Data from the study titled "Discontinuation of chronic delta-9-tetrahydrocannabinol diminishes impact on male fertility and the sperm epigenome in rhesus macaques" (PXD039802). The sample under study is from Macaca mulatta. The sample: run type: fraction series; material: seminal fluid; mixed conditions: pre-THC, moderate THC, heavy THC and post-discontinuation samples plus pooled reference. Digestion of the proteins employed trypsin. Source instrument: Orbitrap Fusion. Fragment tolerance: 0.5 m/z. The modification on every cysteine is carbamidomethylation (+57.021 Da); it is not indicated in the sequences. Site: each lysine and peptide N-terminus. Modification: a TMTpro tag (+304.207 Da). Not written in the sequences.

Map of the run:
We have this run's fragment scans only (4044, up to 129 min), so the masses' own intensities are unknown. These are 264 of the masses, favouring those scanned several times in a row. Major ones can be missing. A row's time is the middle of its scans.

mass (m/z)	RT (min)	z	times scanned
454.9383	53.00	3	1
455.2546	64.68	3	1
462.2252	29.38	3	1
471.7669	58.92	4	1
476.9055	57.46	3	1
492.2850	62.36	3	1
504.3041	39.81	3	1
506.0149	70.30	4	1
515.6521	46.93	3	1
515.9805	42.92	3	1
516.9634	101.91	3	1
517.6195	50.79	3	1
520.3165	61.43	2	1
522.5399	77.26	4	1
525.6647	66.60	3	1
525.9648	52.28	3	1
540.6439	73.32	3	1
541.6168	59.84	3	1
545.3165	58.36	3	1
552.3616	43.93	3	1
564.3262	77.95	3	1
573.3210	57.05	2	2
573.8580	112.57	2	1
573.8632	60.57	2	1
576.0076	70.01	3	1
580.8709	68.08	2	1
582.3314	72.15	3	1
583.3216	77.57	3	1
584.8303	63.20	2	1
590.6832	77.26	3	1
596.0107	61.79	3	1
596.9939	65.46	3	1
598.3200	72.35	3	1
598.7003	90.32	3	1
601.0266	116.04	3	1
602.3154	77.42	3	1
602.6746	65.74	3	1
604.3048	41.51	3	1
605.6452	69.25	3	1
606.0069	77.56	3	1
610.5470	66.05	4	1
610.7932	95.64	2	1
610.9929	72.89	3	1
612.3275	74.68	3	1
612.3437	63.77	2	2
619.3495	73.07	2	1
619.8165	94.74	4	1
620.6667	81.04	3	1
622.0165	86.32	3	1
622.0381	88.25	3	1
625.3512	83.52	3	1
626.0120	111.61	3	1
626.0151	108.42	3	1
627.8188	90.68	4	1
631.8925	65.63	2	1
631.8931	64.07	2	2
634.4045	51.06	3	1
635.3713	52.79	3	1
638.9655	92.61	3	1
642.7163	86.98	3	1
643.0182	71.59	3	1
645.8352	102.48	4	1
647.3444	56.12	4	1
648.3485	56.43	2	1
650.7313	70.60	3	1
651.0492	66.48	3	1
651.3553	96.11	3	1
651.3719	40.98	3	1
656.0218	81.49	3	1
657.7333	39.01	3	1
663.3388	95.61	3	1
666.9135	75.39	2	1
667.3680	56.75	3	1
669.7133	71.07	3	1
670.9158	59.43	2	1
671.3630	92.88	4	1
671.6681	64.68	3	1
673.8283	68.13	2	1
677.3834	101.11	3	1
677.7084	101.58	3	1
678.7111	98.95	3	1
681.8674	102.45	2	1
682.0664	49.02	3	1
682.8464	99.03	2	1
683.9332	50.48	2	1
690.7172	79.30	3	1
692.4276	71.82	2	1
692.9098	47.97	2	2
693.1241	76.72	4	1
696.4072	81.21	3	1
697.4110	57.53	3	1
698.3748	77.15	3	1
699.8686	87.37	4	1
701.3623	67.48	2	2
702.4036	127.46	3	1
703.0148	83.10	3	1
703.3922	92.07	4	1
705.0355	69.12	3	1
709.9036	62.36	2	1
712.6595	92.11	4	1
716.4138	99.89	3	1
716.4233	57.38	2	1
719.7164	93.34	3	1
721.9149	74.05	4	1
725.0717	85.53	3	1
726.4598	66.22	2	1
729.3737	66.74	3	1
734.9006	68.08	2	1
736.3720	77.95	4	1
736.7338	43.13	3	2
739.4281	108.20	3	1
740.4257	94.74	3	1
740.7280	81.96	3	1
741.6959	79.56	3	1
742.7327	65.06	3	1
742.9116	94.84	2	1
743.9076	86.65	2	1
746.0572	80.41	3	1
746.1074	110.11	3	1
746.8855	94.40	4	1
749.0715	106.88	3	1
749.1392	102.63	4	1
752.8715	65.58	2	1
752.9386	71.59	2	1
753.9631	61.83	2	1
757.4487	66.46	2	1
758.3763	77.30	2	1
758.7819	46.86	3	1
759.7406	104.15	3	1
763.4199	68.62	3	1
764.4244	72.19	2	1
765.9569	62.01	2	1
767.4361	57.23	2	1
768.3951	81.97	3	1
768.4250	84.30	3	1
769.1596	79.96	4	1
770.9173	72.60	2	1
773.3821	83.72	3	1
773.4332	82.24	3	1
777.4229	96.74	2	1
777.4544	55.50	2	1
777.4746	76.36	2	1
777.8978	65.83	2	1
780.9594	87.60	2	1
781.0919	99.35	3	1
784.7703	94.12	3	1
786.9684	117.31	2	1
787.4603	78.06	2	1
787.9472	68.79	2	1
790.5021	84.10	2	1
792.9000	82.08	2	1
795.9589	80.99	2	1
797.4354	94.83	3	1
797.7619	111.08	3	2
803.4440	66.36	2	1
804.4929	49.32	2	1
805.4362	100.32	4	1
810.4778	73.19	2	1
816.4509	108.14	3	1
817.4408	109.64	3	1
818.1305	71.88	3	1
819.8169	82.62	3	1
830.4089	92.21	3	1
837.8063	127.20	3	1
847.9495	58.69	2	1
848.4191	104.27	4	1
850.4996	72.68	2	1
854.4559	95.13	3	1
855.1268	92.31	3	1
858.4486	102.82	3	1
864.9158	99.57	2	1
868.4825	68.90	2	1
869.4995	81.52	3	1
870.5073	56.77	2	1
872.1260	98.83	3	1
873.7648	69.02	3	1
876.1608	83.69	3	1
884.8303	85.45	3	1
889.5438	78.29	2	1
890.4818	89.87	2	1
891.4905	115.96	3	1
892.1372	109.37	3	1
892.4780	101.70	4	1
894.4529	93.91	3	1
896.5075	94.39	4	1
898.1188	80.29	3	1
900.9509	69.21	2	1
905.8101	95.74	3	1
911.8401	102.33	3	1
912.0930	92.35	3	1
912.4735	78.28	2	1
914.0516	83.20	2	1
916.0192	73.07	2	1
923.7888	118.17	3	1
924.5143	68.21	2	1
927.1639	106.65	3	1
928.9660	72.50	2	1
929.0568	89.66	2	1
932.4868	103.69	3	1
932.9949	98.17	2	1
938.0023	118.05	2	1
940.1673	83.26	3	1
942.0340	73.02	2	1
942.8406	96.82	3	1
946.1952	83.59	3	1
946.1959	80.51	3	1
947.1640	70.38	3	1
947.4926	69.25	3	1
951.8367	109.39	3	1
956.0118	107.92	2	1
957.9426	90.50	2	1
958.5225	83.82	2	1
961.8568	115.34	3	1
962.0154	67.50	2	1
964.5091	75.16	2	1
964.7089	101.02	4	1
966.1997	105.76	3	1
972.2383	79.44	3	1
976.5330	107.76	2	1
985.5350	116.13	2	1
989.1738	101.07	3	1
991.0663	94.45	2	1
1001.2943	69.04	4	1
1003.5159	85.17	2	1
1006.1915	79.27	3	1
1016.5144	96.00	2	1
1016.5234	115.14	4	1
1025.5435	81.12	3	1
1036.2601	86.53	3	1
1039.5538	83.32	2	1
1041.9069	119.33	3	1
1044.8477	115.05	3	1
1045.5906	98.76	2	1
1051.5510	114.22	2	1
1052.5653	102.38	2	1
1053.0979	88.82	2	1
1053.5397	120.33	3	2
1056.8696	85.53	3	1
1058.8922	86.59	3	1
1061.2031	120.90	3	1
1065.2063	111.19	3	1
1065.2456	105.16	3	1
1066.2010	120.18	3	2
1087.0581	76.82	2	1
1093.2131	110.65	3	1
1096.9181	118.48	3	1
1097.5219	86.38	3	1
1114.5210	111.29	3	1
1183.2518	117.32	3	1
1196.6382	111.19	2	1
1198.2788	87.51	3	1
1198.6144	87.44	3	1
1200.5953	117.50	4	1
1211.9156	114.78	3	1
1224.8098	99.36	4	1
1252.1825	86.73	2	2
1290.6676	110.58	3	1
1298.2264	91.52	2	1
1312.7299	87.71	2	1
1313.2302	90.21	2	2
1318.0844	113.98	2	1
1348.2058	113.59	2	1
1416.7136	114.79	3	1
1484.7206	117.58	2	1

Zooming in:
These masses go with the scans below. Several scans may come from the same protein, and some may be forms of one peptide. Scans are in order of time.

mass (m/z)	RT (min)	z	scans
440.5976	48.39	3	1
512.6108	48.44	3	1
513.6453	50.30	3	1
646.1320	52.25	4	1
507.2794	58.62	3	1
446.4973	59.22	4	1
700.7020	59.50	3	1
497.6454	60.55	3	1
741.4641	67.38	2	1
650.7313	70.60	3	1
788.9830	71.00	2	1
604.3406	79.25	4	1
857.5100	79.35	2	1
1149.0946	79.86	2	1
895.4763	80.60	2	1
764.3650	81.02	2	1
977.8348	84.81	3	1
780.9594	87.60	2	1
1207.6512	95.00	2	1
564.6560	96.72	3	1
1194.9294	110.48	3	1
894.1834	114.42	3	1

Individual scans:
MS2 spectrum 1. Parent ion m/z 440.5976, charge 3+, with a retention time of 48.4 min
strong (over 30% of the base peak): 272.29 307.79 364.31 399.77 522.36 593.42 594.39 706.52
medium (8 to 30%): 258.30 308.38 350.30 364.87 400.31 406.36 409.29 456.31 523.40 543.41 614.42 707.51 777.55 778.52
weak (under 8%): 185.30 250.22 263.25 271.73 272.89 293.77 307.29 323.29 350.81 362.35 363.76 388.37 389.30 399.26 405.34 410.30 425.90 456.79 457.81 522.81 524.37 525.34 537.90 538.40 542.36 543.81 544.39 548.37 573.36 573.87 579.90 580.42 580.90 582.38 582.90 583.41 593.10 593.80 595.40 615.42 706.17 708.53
Peak identities: y3 (409.29), y4 (522.36), y5 (593.42), y6 (706.52), y7 (777.55), b1 (406.36), b2 (543.41), b2 2+ (272.29), b3 (614.42), b3 2+ (307.79), b4 2+ (364.31), b5 2+ (399.77), b6 2+ (456.31), b7 2+ (537.90), y3 iso1 (410.30), b3 iso1 (615.42), y6 iso1 (707.51), y7 iso1 (778.52)
Interpretation: THALALYAR
Confidence: firm, 99%
From: Lipocalin 9 (LCN9, F7FKD8)

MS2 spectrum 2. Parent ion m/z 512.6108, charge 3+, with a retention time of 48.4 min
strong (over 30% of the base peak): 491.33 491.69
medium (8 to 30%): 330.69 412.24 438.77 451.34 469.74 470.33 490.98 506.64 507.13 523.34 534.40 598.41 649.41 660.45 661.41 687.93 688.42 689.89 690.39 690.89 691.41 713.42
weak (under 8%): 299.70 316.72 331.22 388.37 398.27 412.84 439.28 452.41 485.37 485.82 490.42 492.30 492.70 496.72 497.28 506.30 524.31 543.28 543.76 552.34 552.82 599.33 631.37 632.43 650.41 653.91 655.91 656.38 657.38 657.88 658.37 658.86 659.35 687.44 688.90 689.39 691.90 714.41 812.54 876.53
Peak identities: y1 (451.34), y2 (598.41), y3 (713.42), y4 (876.53), y4 2+ (438.77), b2 (523.34), b3 (660.45), b3 2+ (330.69), b4 2+ (412.24), b5 2+ (469.74), b6 2+ (543.28), b6-H2O 2+ (534.40), a3 (632.43), p-H2O 3+ (506.64), y1 iso1 (452.41), b2 iso1 (524.31), y2 iso1 (599.33), b3 iso1 (661.41), y3 iso1 (714.41)
Interpretation: AFHYDM(ox)K
Confidence: firm, 98%
From: Pantetheinase (EGK_15340, G7MQC4)

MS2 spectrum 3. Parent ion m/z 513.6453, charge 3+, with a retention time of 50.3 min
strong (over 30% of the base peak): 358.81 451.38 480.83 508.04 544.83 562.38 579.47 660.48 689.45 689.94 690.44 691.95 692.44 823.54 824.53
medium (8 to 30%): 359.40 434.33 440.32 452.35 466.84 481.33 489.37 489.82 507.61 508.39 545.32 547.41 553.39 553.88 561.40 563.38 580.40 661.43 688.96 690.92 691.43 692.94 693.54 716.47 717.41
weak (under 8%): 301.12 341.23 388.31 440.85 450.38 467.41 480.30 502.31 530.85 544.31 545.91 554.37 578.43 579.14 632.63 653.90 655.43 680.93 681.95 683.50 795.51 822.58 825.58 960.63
Peak identities: y1 (451.38), y2 (579.47), y3 (716.47), y3 2+ (358.81), y4 2+ (440.32), y6 2+ (553.39), b1 (434.33), b2 (547.41), b3 (660.48), b4 (823.54), b5 (960.63), b5 2+ (480.83), b6 2+ (544.83), y2-H2O (561.40), p-H2O 3+ (508.04), y1 iso1 (452.35), y2 iso1 (580.40), b3 iso1 (661.43), y3 iso1 (717.41), b4 iso1 (824.53)
Interpretation: ELIYHQK
Confidence: firm, 99%
From: Signal regulatory protein alpha (SIRPA, A0A5F7ZDV7)

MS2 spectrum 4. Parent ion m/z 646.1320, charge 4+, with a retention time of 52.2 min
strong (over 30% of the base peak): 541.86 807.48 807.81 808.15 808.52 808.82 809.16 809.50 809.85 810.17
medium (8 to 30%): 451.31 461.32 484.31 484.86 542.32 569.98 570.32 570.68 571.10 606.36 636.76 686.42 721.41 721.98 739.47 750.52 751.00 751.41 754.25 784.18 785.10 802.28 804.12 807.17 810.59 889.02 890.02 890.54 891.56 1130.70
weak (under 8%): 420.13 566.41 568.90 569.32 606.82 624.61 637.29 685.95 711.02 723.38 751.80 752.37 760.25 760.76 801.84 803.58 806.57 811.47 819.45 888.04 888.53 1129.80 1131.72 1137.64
Peak identities: y1 (451.31), y5 2+ (568.90), y7 2+ (686.42), y8 2+ (750.52), y9 2+ (808.15), b1 (420.13), b3 2+ (484.31), b4 2+ (541.86), b5 2+ (606.36), b7 2+ (723.38)
Interpretation: DKDDEAYGKPVK
Confidence: firm, 99%
From: Choline transporter-like protein (SLC44A4, F7EZR6)

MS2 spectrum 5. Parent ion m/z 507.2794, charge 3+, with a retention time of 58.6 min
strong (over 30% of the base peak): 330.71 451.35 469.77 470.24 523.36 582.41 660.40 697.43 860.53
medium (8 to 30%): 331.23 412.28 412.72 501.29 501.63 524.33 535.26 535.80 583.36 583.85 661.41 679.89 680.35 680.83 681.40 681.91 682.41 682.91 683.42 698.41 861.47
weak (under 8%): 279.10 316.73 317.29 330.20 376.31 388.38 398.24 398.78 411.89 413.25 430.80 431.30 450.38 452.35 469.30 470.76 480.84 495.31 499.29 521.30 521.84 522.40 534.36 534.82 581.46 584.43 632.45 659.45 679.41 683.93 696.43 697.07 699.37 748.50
Against scan 2, this peptide measures about 15.99 Da lighter. The peaks in common include that scan's b2, b3, b3 2+, b4 2+, b5 2+ and y1. Moved by the same mass, divided by the ion's charge: that scan's b6 2+ to 535.26, y2 to 582.41, y3 to 697.43, y4 to 860.53, y4 2+ to 430.80.
Peak identities: y1 (451.35), y2 (582.41), y3 (697.43), y4 (860.53), y4 2+ (430.80), y5 2+ (499.29), b1 (376.31), b2 (523.36), b3 (660.40), b3 2+ (330.71), b4 2+ (412.28), b5 2+ (469.77), b6 2+ (535.26), y3-H2O (679.41), y3-NH3 (680.35), a3 (632.45), p-H2O 3+ (501.29), y1 iso1 (452.35), b2 iso1 (524.33), y2 iso1 (583.36), b3 iso1 (661.41), y3 iso1 (698.41), y4 iso1 (861.47)
Interpretation: AFHYDMK
Confidence: firm, 99%
From: Pantetheinase (EGK_15340, G7MQC4)

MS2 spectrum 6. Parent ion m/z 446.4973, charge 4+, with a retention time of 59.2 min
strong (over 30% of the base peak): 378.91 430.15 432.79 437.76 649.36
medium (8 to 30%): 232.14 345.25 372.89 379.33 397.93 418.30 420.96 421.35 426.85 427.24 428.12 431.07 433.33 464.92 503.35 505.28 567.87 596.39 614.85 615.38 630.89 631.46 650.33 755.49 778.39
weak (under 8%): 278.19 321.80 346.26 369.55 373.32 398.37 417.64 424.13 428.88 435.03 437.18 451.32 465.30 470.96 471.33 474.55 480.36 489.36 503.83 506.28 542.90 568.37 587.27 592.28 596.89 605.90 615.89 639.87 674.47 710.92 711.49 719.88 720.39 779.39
Peak identities: y2 (232.14), y3 (345.25), y4 (505.28), y5 (592.28), y6 (649.36), y7 (778.39), y11 2+ (614.85), b1 (418.30), b4 (755.49), b6 2+ (503.35), b7 2+ (567.87), b8 2+ (596.39), b9 2+ (639.87), b9 3+ (427.24), b10 2+ (719.88), b9-H2O 2+ (630.89), y4 iso1 (506.28), y6 iso1 (650.33), y7 iso1 (779.39)
Interpretation: LHSLHLEGSCLGR
Confidence: firm, 99%
From: Insulin-like growth factor-binding protein complex acid labile subunit (IGFALS, F6Y7Q4)

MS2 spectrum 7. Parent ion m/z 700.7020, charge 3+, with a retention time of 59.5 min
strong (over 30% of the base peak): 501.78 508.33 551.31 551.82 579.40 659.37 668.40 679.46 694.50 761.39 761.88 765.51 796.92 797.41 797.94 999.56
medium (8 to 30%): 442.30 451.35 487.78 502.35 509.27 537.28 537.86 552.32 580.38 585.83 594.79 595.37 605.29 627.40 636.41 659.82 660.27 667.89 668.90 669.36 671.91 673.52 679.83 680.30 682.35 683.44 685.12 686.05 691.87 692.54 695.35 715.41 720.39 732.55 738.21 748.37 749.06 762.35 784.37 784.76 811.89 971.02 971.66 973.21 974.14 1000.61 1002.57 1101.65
Peak identities: y1 (451.35), y2 (508.33), y3 (579.40), y4 (694.50), y5 (765.51), y7 (999.56), b1 (442.30), b2 (605.29), b6 (1002.57), b6 2+ (501.78), b7 (1101.65), b7 2+ (551.31), b8 2+ (594.79), b9 2+ (668.40), b11 2+ (761.39), b12 2+ (796.92), b9-H2O 2+ (659.37), y2 iso1 (509.27), y3 iso1 (580.38), y4 iso1 (695.35), y7 iso1 (1000.61)
Interpretation: HYGPGWVSM(ox)AN(deam)AGK
Confidence: firm, 99%
From: Peptidyl-prolyl cis-trans isomerase (PPIB, F7HFK5)

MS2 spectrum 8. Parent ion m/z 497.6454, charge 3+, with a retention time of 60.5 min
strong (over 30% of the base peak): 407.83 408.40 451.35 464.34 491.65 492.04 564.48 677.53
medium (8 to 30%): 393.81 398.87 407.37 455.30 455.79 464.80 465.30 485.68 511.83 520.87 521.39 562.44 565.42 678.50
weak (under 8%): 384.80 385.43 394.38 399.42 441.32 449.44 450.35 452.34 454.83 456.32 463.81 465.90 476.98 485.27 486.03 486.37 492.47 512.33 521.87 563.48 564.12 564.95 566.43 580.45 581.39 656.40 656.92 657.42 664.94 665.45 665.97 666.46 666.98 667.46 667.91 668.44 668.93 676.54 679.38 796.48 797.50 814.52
Peak identities: y1 (451.35), y2 (564.48), y3 (677.53), b4 (814.52), b4 2+ (407.83), b5 2+ (464.34), b6 2+ (520.87), b4-H2O 2+ (398.87), b5-H2O 2+ (455.30), b6-H2O 2+ (511.83), a2 (562.44), p-H2O 3+ (491.65), y1 iso1 (452.34), y3 iso1 (678.50)
Interpretation: REHSLIK
Confidence: tentative, 60%

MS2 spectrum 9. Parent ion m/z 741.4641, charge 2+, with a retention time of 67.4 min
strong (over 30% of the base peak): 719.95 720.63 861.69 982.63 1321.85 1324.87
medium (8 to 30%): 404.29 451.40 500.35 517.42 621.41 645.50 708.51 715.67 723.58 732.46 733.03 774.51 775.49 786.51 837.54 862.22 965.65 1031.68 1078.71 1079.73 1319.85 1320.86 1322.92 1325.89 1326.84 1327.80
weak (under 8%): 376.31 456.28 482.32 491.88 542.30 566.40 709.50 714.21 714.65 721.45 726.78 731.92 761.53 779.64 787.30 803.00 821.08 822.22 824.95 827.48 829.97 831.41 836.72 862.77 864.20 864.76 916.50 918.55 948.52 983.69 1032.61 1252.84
Peak identities: y1 (451.40), y3 (621.41), y4 (708.51), y5 (837.54), y6 (965.65), y7 (1078.71), b1 (404.29), b2 (517.42), b3 (645.50), b4 (774.51), b5 (861.69), b6 (918.55), b7 (1031.68), y6-NH3 (948.52), b2-NH3 (500.35), a1 (376.31), p-H2O 2+ (732.46), y4 iso1 (709.50), b4 iso1 (775.49), b7 iso1 (1032.61), y7 iso1 (1079.73)
Interpretation: VLQESGLK
Confidence: firm, 99%
From: Flavin reductase (NADPH) (BLVRB, G7NLH4)

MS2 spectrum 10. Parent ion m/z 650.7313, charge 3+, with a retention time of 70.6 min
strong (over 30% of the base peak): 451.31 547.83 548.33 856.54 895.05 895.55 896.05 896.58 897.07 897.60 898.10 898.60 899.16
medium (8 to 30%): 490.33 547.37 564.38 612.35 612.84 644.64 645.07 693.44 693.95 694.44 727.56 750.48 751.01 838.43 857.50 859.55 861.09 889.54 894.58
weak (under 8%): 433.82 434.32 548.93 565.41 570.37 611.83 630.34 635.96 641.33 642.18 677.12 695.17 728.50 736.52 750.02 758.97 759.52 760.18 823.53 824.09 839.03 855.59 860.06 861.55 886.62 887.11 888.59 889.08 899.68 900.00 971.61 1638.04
Peak identities: y1 (451.31), y2 (564.38), y3 (727.56), y4 (856.54), y5 (971.61), y7 2+ (758.97), b2 2+ (433.82), b3 2+ (490.33), b4 2+ (547.83), b5 2+ (612.35), b6 2+ (693.95), y2-NH3 (547.37), a2 or y4-H2O (838.43), p-H2O 3+ (644.64), y2 iso1 (565.41), y3 iso1 (728.50), y4 iso1 (857.50)
Interpretation: EKLDEYIK
Confidence: firm, 99%
From: Polypeptide N-acetylgalactosaminyltransferase (GALNT7, F6ZUC7)

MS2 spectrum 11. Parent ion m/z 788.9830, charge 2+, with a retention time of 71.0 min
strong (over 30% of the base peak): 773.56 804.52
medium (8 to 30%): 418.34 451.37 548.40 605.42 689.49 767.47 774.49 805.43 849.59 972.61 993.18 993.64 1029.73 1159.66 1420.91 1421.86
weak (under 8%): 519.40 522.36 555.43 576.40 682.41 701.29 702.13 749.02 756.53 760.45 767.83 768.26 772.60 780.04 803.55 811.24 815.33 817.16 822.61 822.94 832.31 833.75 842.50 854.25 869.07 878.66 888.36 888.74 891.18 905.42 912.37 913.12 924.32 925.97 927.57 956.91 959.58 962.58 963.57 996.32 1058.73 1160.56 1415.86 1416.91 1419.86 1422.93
Peak identities: y1 (451.37), y3 (605.42), y5 (773.56), y8 (1058.73), y9 (1159.66), b1 (418.34), b2 (519.40), b3 (576.40), b4 (689.49), b5 (804.52), b7 (972.61), b8 (1029.73), y5-NH3 (756.53), y2 or a3 (548.40), p-H2O 2+ (780.04), y5 iso1 (774.49), b5 iso1 (805.43), y9 iso1 (1160.56)
Interpretation: ITGLDPAGPK
Confidence: firm, 99%
From: Lipase I (LIPI, A0A1D5QVU5)

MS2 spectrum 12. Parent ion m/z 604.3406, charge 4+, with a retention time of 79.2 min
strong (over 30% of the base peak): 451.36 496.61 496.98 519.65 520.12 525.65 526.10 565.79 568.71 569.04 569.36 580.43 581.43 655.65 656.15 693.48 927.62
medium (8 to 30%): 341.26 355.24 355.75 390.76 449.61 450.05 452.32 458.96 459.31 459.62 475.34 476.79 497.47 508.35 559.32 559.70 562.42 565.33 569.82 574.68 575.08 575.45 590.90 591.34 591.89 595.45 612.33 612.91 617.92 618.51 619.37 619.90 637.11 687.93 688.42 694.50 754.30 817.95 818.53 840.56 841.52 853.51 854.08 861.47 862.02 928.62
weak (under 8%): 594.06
Peak identities: y1 (451.36), y2 (580.43), y3 (693.48), y4 (840.56), y5 (927.62), y8 2+ (617.92), y12 2+ (817.95), y13 2+ (853.51), y13 3+ (569.36), b2 (475.34), b4 2+ (355.24), b5 2+ (390.76), b7 2+ (476.79), b9 2+ (590.90), b11 2+ (687.93), b12 3+ (496.98), b14 2+ (861.47), b16 3+ (655.65), y2-H2O (562.42), y1 iso1 (452.32), y2 iso1 (581.43), y3 iso1 (694.50), y4 iso1 (841.52), y5 iso1 (928.62)
Interpretation: LGPHAGDVEGHLSFLEK
Confidence: firm, 99%
From: Apolipoprotein A-IV (APOA4, F7FQN6)

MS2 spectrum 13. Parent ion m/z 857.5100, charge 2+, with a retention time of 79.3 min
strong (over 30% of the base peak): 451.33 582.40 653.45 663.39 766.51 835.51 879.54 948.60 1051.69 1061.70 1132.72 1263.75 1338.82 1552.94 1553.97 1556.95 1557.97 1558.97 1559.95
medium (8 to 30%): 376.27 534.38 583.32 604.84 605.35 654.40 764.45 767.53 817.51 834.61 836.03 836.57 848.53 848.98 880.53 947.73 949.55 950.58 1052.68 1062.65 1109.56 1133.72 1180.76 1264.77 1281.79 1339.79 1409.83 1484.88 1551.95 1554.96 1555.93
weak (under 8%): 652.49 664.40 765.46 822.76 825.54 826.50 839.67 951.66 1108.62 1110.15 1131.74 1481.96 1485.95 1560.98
Peak identities: y1 (451.33), y2 (582.40), y3 (653.45), y4 (766.51), y5 (879.54), y7 (1051.69), y8 (1180.76), y9 (1281.79), y10 (1338.82), b1 (376.27), b3 (534.38), b4 (663.39), b5 (764.45), b6 (835.51), b7 (948.60), b8 (1061.70), b9 (1132.72), b10 (1263.75), b6-H2O (817.51), p-H2O 2+ (848.53), y2 iso1 (583.32), y3 iso1 (654.40), b4 iso1 (664.40), b5 iso1 (765.46), y4 iso1 (767.53), y5 iso1 (880.53), b7 iso1 (949.55), y7 iso1 (1052.68), b8 iso1 (1062.65), b9 iso1 (1133.72), y10 iso1 (1339.79)
Interpretation: AGTETAILAMK
Confidence: firm, 99%
From: UPAR/Ly6 domain-containing protein (EGK_10689, G7NM75)

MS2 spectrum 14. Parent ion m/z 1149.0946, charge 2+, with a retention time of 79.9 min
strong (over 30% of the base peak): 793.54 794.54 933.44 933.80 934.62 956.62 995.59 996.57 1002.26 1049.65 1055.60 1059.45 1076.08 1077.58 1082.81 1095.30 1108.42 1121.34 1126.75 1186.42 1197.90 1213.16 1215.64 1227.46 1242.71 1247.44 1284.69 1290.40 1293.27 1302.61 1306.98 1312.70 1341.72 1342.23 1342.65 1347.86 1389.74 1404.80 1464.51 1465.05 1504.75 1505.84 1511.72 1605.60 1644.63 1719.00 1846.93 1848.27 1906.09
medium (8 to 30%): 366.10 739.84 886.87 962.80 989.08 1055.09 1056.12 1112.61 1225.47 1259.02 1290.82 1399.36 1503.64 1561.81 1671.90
Peak identities: y4 (793.54), y6 (995.59), y7 (1082.81), y8 (1242.71), y9 (1341.72), y11 (1511.72), y12 (1671.90), y14 (1906.09), b6 (956.62), b7 (1055.60), b8 (1215.64), b9 (1302.61), b10 (1389.74), b11 (1504.75), b13 (1719.00), b14 (1846.93), b9-H2O (1284.69), y4 iso1 (794.54), b11 iso1 (1505.84)
Interpretation: SSFCGIVCSSDTLQK
Confidence: firm, 99%
From: Protein WFDC13 (EGK_02354, A0A8J8YPN9)

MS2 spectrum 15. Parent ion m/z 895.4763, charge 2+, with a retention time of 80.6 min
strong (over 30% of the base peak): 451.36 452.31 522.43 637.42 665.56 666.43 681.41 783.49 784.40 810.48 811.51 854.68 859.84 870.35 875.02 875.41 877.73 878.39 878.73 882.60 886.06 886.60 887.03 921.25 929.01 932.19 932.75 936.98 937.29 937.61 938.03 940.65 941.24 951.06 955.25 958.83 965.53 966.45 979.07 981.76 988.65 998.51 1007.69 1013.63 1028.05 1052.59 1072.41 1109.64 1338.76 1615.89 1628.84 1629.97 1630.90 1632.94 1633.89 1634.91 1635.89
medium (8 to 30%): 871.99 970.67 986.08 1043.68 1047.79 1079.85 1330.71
Peak identities: y8 (878.39), y9 (965.53), y10 (1052.59), y11 (1109.64), y13 (1338.76), b1 (452.31), b3 (681.41), b10 (1330.71), b13 (1615.89), p-H2O 2+ (886.60), y9 iso1 (966.45)
Interpretation: FTQGSSLSFAAVDR
Confidence: firm, 99%
From: Inactive tyrosine-protein kinase 7 (PTK7, F7G3Z5)

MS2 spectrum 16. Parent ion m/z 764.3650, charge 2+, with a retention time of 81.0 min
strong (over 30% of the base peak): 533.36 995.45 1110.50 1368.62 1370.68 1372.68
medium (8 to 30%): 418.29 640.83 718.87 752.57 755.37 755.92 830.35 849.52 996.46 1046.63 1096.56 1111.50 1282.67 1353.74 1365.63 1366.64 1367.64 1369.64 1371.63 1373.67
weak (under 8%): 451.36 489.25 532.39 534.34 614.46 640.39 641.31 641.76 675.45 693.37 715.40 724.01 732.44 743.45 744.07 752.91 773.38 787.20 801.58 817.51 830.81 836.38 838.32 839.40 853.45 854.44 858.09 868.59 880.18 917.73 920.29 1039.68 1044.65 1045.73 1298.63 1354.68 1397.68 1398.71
Peak identities: y4 (489.25), y7 (995.45), y8 (1110.50), b2 (533.36), b3 (693.37), b4 (853.45), b6 (1096.56), b7 (1282.67), b8 (1353.74), b1 or y6 2+ (418.29), p-H2O 2+ (755.37), b2 iso1 (534.34), b4 iso1 (854.44), y7 iso1 (996.46), y8 iso1 (1111.50), b8 iso1 (1354.68)
Interpretation: IDCCWGWAR
Confidence: firm, 99%
From: Nephronectin (NPNT, A0A1D5Q1N7)

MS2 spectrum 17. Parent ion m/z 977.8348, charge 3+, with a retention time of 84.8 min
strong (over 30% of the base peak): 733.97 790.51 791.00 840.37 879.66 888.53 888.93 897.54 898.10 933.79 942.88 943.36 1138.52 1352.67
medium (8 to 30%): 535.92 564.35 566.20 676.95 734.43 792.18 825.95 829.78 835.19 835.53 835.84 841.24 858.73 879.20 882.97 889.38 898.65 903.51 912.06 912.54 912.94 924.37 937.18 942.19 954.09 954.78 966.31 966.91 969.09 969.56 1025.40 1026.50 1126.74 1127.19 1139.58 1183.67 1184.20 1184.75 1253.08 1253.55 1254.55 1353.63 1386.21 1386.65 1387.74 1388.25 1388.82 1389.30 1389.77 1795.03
Peak identities: y4 (566.20), y7 (924.37), y8 (1025.40), y9 (1138.52), y10 (1253.55), y11 (1352.67), b4 2+ (535.92), b5 2+ (564.35), b10 2+ (840.37), b11 2+ (897.54), b12 2+ (954.09), b16 2+ (1183.67), b19 3+ (942.88), y11 2+ or b7 2+ (676.95), y13 2+ or b9 2+ (790.51), b18 3+ or b11-H2O 2+ (888.53), y8 iso1 (1026.50), y9 iso1 (1139.58), y10 iso1 (1254.55), y11 iso1 (1353.63)
Interpretation: KYGLGPQNIVDLTNEDHCYS
Confidence: firm, 99%
From: Lipocalin 9 (LCN9, F7FKD8)

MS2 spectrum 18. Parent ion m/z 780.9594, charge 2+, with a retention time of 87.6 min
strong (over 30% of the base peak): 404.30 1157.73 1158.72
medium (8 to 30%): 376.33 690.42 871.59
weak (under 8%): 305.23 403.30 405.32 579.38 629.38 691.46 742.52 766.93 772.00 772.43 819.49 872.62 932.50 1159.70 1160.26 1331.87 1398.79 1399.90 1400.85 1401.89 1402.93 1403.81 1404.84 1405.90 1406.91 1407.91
Peak identities: y6 (690.42), y7 (819.49), y8 (932.50), y10 (1157.73), b1 (404.30), b3 (629.38), b4 (742.52), b5 (871.59), a1 (376.33), b1 iso1 (405.32), y6 iso1 (691.46), b5 iso1 (872.62), y10 iso1 (1158.72)
Interpretation: VPQLEPAFLSR
Confidence: good, 90%
From: Lipocalin 9 (LCN9, F7FKD8)

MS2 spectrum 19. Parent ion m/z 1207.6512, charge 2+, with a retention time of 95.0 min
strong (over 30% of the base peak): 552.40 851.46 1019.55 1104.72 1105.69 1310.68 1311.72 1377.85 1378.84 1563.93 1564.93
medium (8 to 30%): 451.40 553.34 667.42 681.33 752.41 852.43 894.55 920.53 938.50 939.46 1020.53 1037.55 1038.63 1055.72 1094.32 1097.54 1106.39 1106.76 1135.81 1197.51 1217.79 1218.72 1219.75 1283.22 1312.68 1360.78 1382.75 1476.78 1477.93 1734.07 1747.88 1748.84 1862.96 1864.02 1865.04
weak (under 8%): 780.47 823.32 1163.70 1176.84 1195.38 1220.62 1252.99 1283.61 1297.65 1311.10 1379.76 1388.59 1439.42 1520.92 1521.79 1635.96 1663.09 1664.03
Peak identities: y1 (451.40), y2 (552.40), y3 (667.42), y4 (780.47), y5 (894.55), y7 (1104.72), y8 (1217.79), y9 (1377.85), y10 (1476.78), y11 (1563.93), y12 (1663.09), y13 (1734.07), b3 (681.33), b4 (752.41), b5 (851.46), b6 (938.50), b7 (1037.55), b8 (1197.51), b9 (1310.68), b11 (1520.92), b13 (1747.88), y9-NH3 (1360.78), b6-H2O (920.53), b7-H2O (1019.55), b14 or y14 (1862.96), y2 iso1 (553.34), b5 iso1 (852.43), b6 iso1 (939.46), b7-H2O iso1 (1020.53), y7 iso1 (1105.69), y8 iso1 (1218.72), y9 iso1 (1378.84), y10 iso1 (1477.93), b11 iso1 (1521.79), y11 iso1 (1564.93), y12 iso1 (1664.03), b13 iso1 (1748.84)
Interpretation: SCEAVSVCLPLNLDTK
Confidence: firm, 99%
From: Vitamin K-dependent protein S (PROS1, Q28520)

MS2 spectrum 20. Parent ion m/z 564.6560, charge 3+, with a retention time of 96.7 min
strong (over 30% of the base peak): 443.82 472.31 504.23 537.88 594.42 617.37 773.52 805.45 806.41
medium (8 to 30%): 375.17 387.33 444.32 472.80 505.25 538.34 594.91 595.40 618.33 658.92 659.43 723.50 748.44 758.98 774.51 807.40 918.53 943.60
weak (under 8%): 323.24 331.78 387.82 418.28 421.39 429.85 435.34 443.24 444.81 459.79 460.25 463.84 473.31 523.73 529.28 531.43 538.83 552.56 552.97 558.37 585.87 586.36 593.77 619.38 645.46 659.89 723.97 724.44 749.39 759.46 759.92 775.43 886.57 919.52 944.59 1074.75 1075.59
Peak identities: y3 (375.17), y4 (504.23), y5 (617.37), y6 (748.44), y7 (805.45), y8 (918.53), y8 2+ (459.79), y9 2+ (523.73), b1 (418.28), b2 (531.43), b3 (645.46), b4 (773.52), b4 2+ (387.33), b5 (886.57), b5 2+ (443.82), b6 (943.60), b6 2+ (472.31), b7 (1074.75), b7 2+ (537.88), b8 2+ (594.42), b9 2+ (658.92), b10 2+ (723.50), b11 2+ (758.98), y4 iso1 (505.25), y5 iso1 (618.33), y6 iso1 (749.39), b4 iso1 (774.51), y7 iso1 (806.41), y8 iso1 (919.52), b6 iso1 (944.59), b7 iso1 (1075.59)
Interpretation: LLNQLGMIEEAR with an M+1 precursor
Confidence: firm, 99%
From: Lipase I (LIPI, A0A1D5QVU5)

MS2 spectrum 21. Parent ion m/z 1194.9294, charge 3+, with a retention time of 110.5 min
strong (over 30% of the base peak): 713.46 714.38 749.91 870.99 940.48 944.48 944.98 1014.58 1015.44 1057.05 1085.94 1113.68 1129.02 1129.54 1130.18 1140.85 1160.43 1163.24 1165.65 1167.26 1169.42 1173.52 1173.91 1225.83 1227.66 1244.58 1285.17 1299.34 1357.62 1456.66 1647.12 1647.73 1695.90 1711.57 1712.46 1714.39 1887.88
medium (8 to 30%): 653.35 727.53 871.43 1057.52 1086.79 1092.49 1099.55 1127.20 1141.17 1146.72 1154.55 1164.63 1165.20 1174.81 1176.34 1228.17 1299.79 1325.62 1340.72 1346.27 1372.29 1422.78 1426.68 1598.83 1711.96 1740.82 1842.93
Peak identities: y7 (727.53), y10 (1014.58), y11 (1129.54), y12 (1244.58), y13 (1357.62), y16 (1598.83), y17 (1695.90), y18 (1842.93), b10 2+ (749.91), b12 (1740.82), b12 2+ (870.99), b13 (1887.88), b13 2+ (944.48), b16 2+ (1057.05), b17 2+ (1113.68), b19 2+ (1227.66), b20 2+ (1285.17), y13-NH3 (1340.72), y10 iso1 (1015.44)
Interpretation: QFRPPMGGYCIEFPAGLIDDGETPEAAALR
Confidence: good, 90%
From: ADP-sugar pyrophosphatase (NUDT5, A0A1D5Q9Q5)

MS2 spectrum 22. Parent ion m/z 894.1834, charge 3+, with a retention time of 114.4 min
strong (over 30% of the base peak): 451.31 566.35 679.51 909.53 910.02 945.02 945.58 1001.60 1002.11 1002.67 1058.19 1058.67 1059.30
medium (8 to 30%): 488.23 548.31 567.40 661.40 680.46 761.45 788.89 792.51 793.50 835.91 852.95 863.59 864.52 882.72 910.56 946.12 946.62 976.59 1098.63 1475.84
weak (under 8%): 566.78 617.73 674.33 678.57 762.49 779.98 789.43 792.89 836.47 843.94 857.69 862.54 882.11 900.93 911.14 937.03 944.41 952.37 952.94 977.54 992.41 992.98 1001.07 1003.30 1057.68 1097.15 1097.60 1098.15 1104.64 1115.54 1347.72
Peak identities: y1 (451.31), y2 (566.35), y3 (679.51), y4 (792.51), y5 (863.59), y7 (1104.64), b4 (761.45), b9 (1347.72), b9 2+ (674.33), b10 (1475.84), b13 2+ (909.53), b14 2+ (945.02), b15 2+ (1001.60), b16 2+ (1058.19), b17 2+ (1115.54), y2-H2O (548.31), y3-H2O (661.40), b11 2+ or y11 2+ (788.89), y12 2+ or b12 2+ (852.95), y6 or b6 (976.59), y3 iso1 (680.46), b4 iso1 (762.49), y5 iso1 (864.52)
Interpretation: IETISQEELQTQLAILDK
Confidence: firm, 99%
From: Vitamin K-dependent protein S (PROS1, Q28520)

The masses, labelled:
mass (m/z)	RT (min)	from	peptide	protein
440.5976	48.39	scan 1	THALALYAR	LCN9
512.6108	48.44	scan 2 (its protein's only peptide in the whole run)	AFHYDM(ox)K	Pantetheinase (G7MQC4) (rests on one peptide)
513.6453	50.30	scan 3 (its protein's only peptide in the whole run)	ELIYHQK	SIRPA (rests on one peptide)
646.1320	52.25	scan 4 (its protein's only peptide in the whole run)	DKDDEAYGKPVK	SLC44A4 (rests on one peptide)
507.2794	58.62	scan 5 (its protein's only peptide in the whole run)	AFHYDMK	Pantetheinase (G7MQC4) (rests on one peptide)
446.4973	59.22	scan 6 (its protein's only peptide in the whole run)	LHSLHLEGSCLGR	IGFALS (rests on one peptide)
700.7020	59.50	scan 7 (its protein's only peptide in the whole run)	HYGPGWVSM(ox)AN(deam)AGK	PPIB (rests on one peptide)
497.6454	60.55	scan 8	REHSLIK (uncertain)	-
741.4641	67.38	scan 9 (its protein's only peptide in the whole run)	VLQESGLK	BLVRB (rests on one peptide)
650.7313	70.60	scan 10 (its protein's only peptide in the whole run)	EKLDEYIK	GALNT7 (rests on one peptide)
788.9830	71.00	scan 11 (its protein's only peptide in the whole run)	ITGLDPAGPK	LIPI (rests on one peptide)
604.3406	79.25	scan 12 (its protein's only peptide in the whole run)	LGPHAGDVEGHLSFLEK	APOA4 (rests on one peptide)
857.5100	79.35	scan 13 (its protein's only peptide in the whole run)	AGTETAILAMK	UPAR/Ly6 domain-containing protein (G7NM75) (rests on one peptide)
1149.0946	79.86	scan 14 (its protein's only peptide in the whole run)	SSFCGIVCSSDTLQK	Protein WFDC13 (A0A8J8YPN9) (rests on one peptide)
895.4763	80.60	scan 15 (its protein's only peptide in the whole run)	FTQGSSLSFAAVDR	PTK7 (rests on one peptide)
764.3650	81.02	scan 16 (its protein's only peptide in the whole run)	IDCCWGWAR	NPNT (rests on one peptide)
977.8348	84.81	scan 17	KYGLGPQNIVDLTNEDHCYS	LCN9
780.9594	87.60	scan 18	VPQLEPAFLSR	LCN9
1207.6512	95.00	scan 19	SCEAVSVCLPLNLDTK	PROS1
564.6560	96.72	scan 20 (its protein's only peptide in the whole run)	LLNQLGMIEEAR with an M+1 precursor	LIPI (rests on one peptide)
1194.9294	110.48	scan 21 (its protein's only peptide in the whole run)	QFRPPMGGYCIEFPAGLIDDGETPEAAALR	NUDT5 (rests on one peptide)
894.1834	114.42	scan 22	IETISQEELQTQLAILDK	PROS1

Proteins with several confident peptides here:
- Scans 1, 17 and 18: 3 peptides of Lipocalin 9 (LCN9, F7FKD8). These scans cover residues 174-193 and 200-219 of its 221 residues.
- Scans 11 and 20: 2 peptides of Lipase I (LIPI, A0A1D5QVU5). These scans cover residues 179-188 and 359-370 of its 460 residues.
- Scans 19 and 22: 2 peptides of Vitamin K-dependent protein S (PROS1, Q28520). These scans cover residues 254-269 and 565-582 of its 649 residues.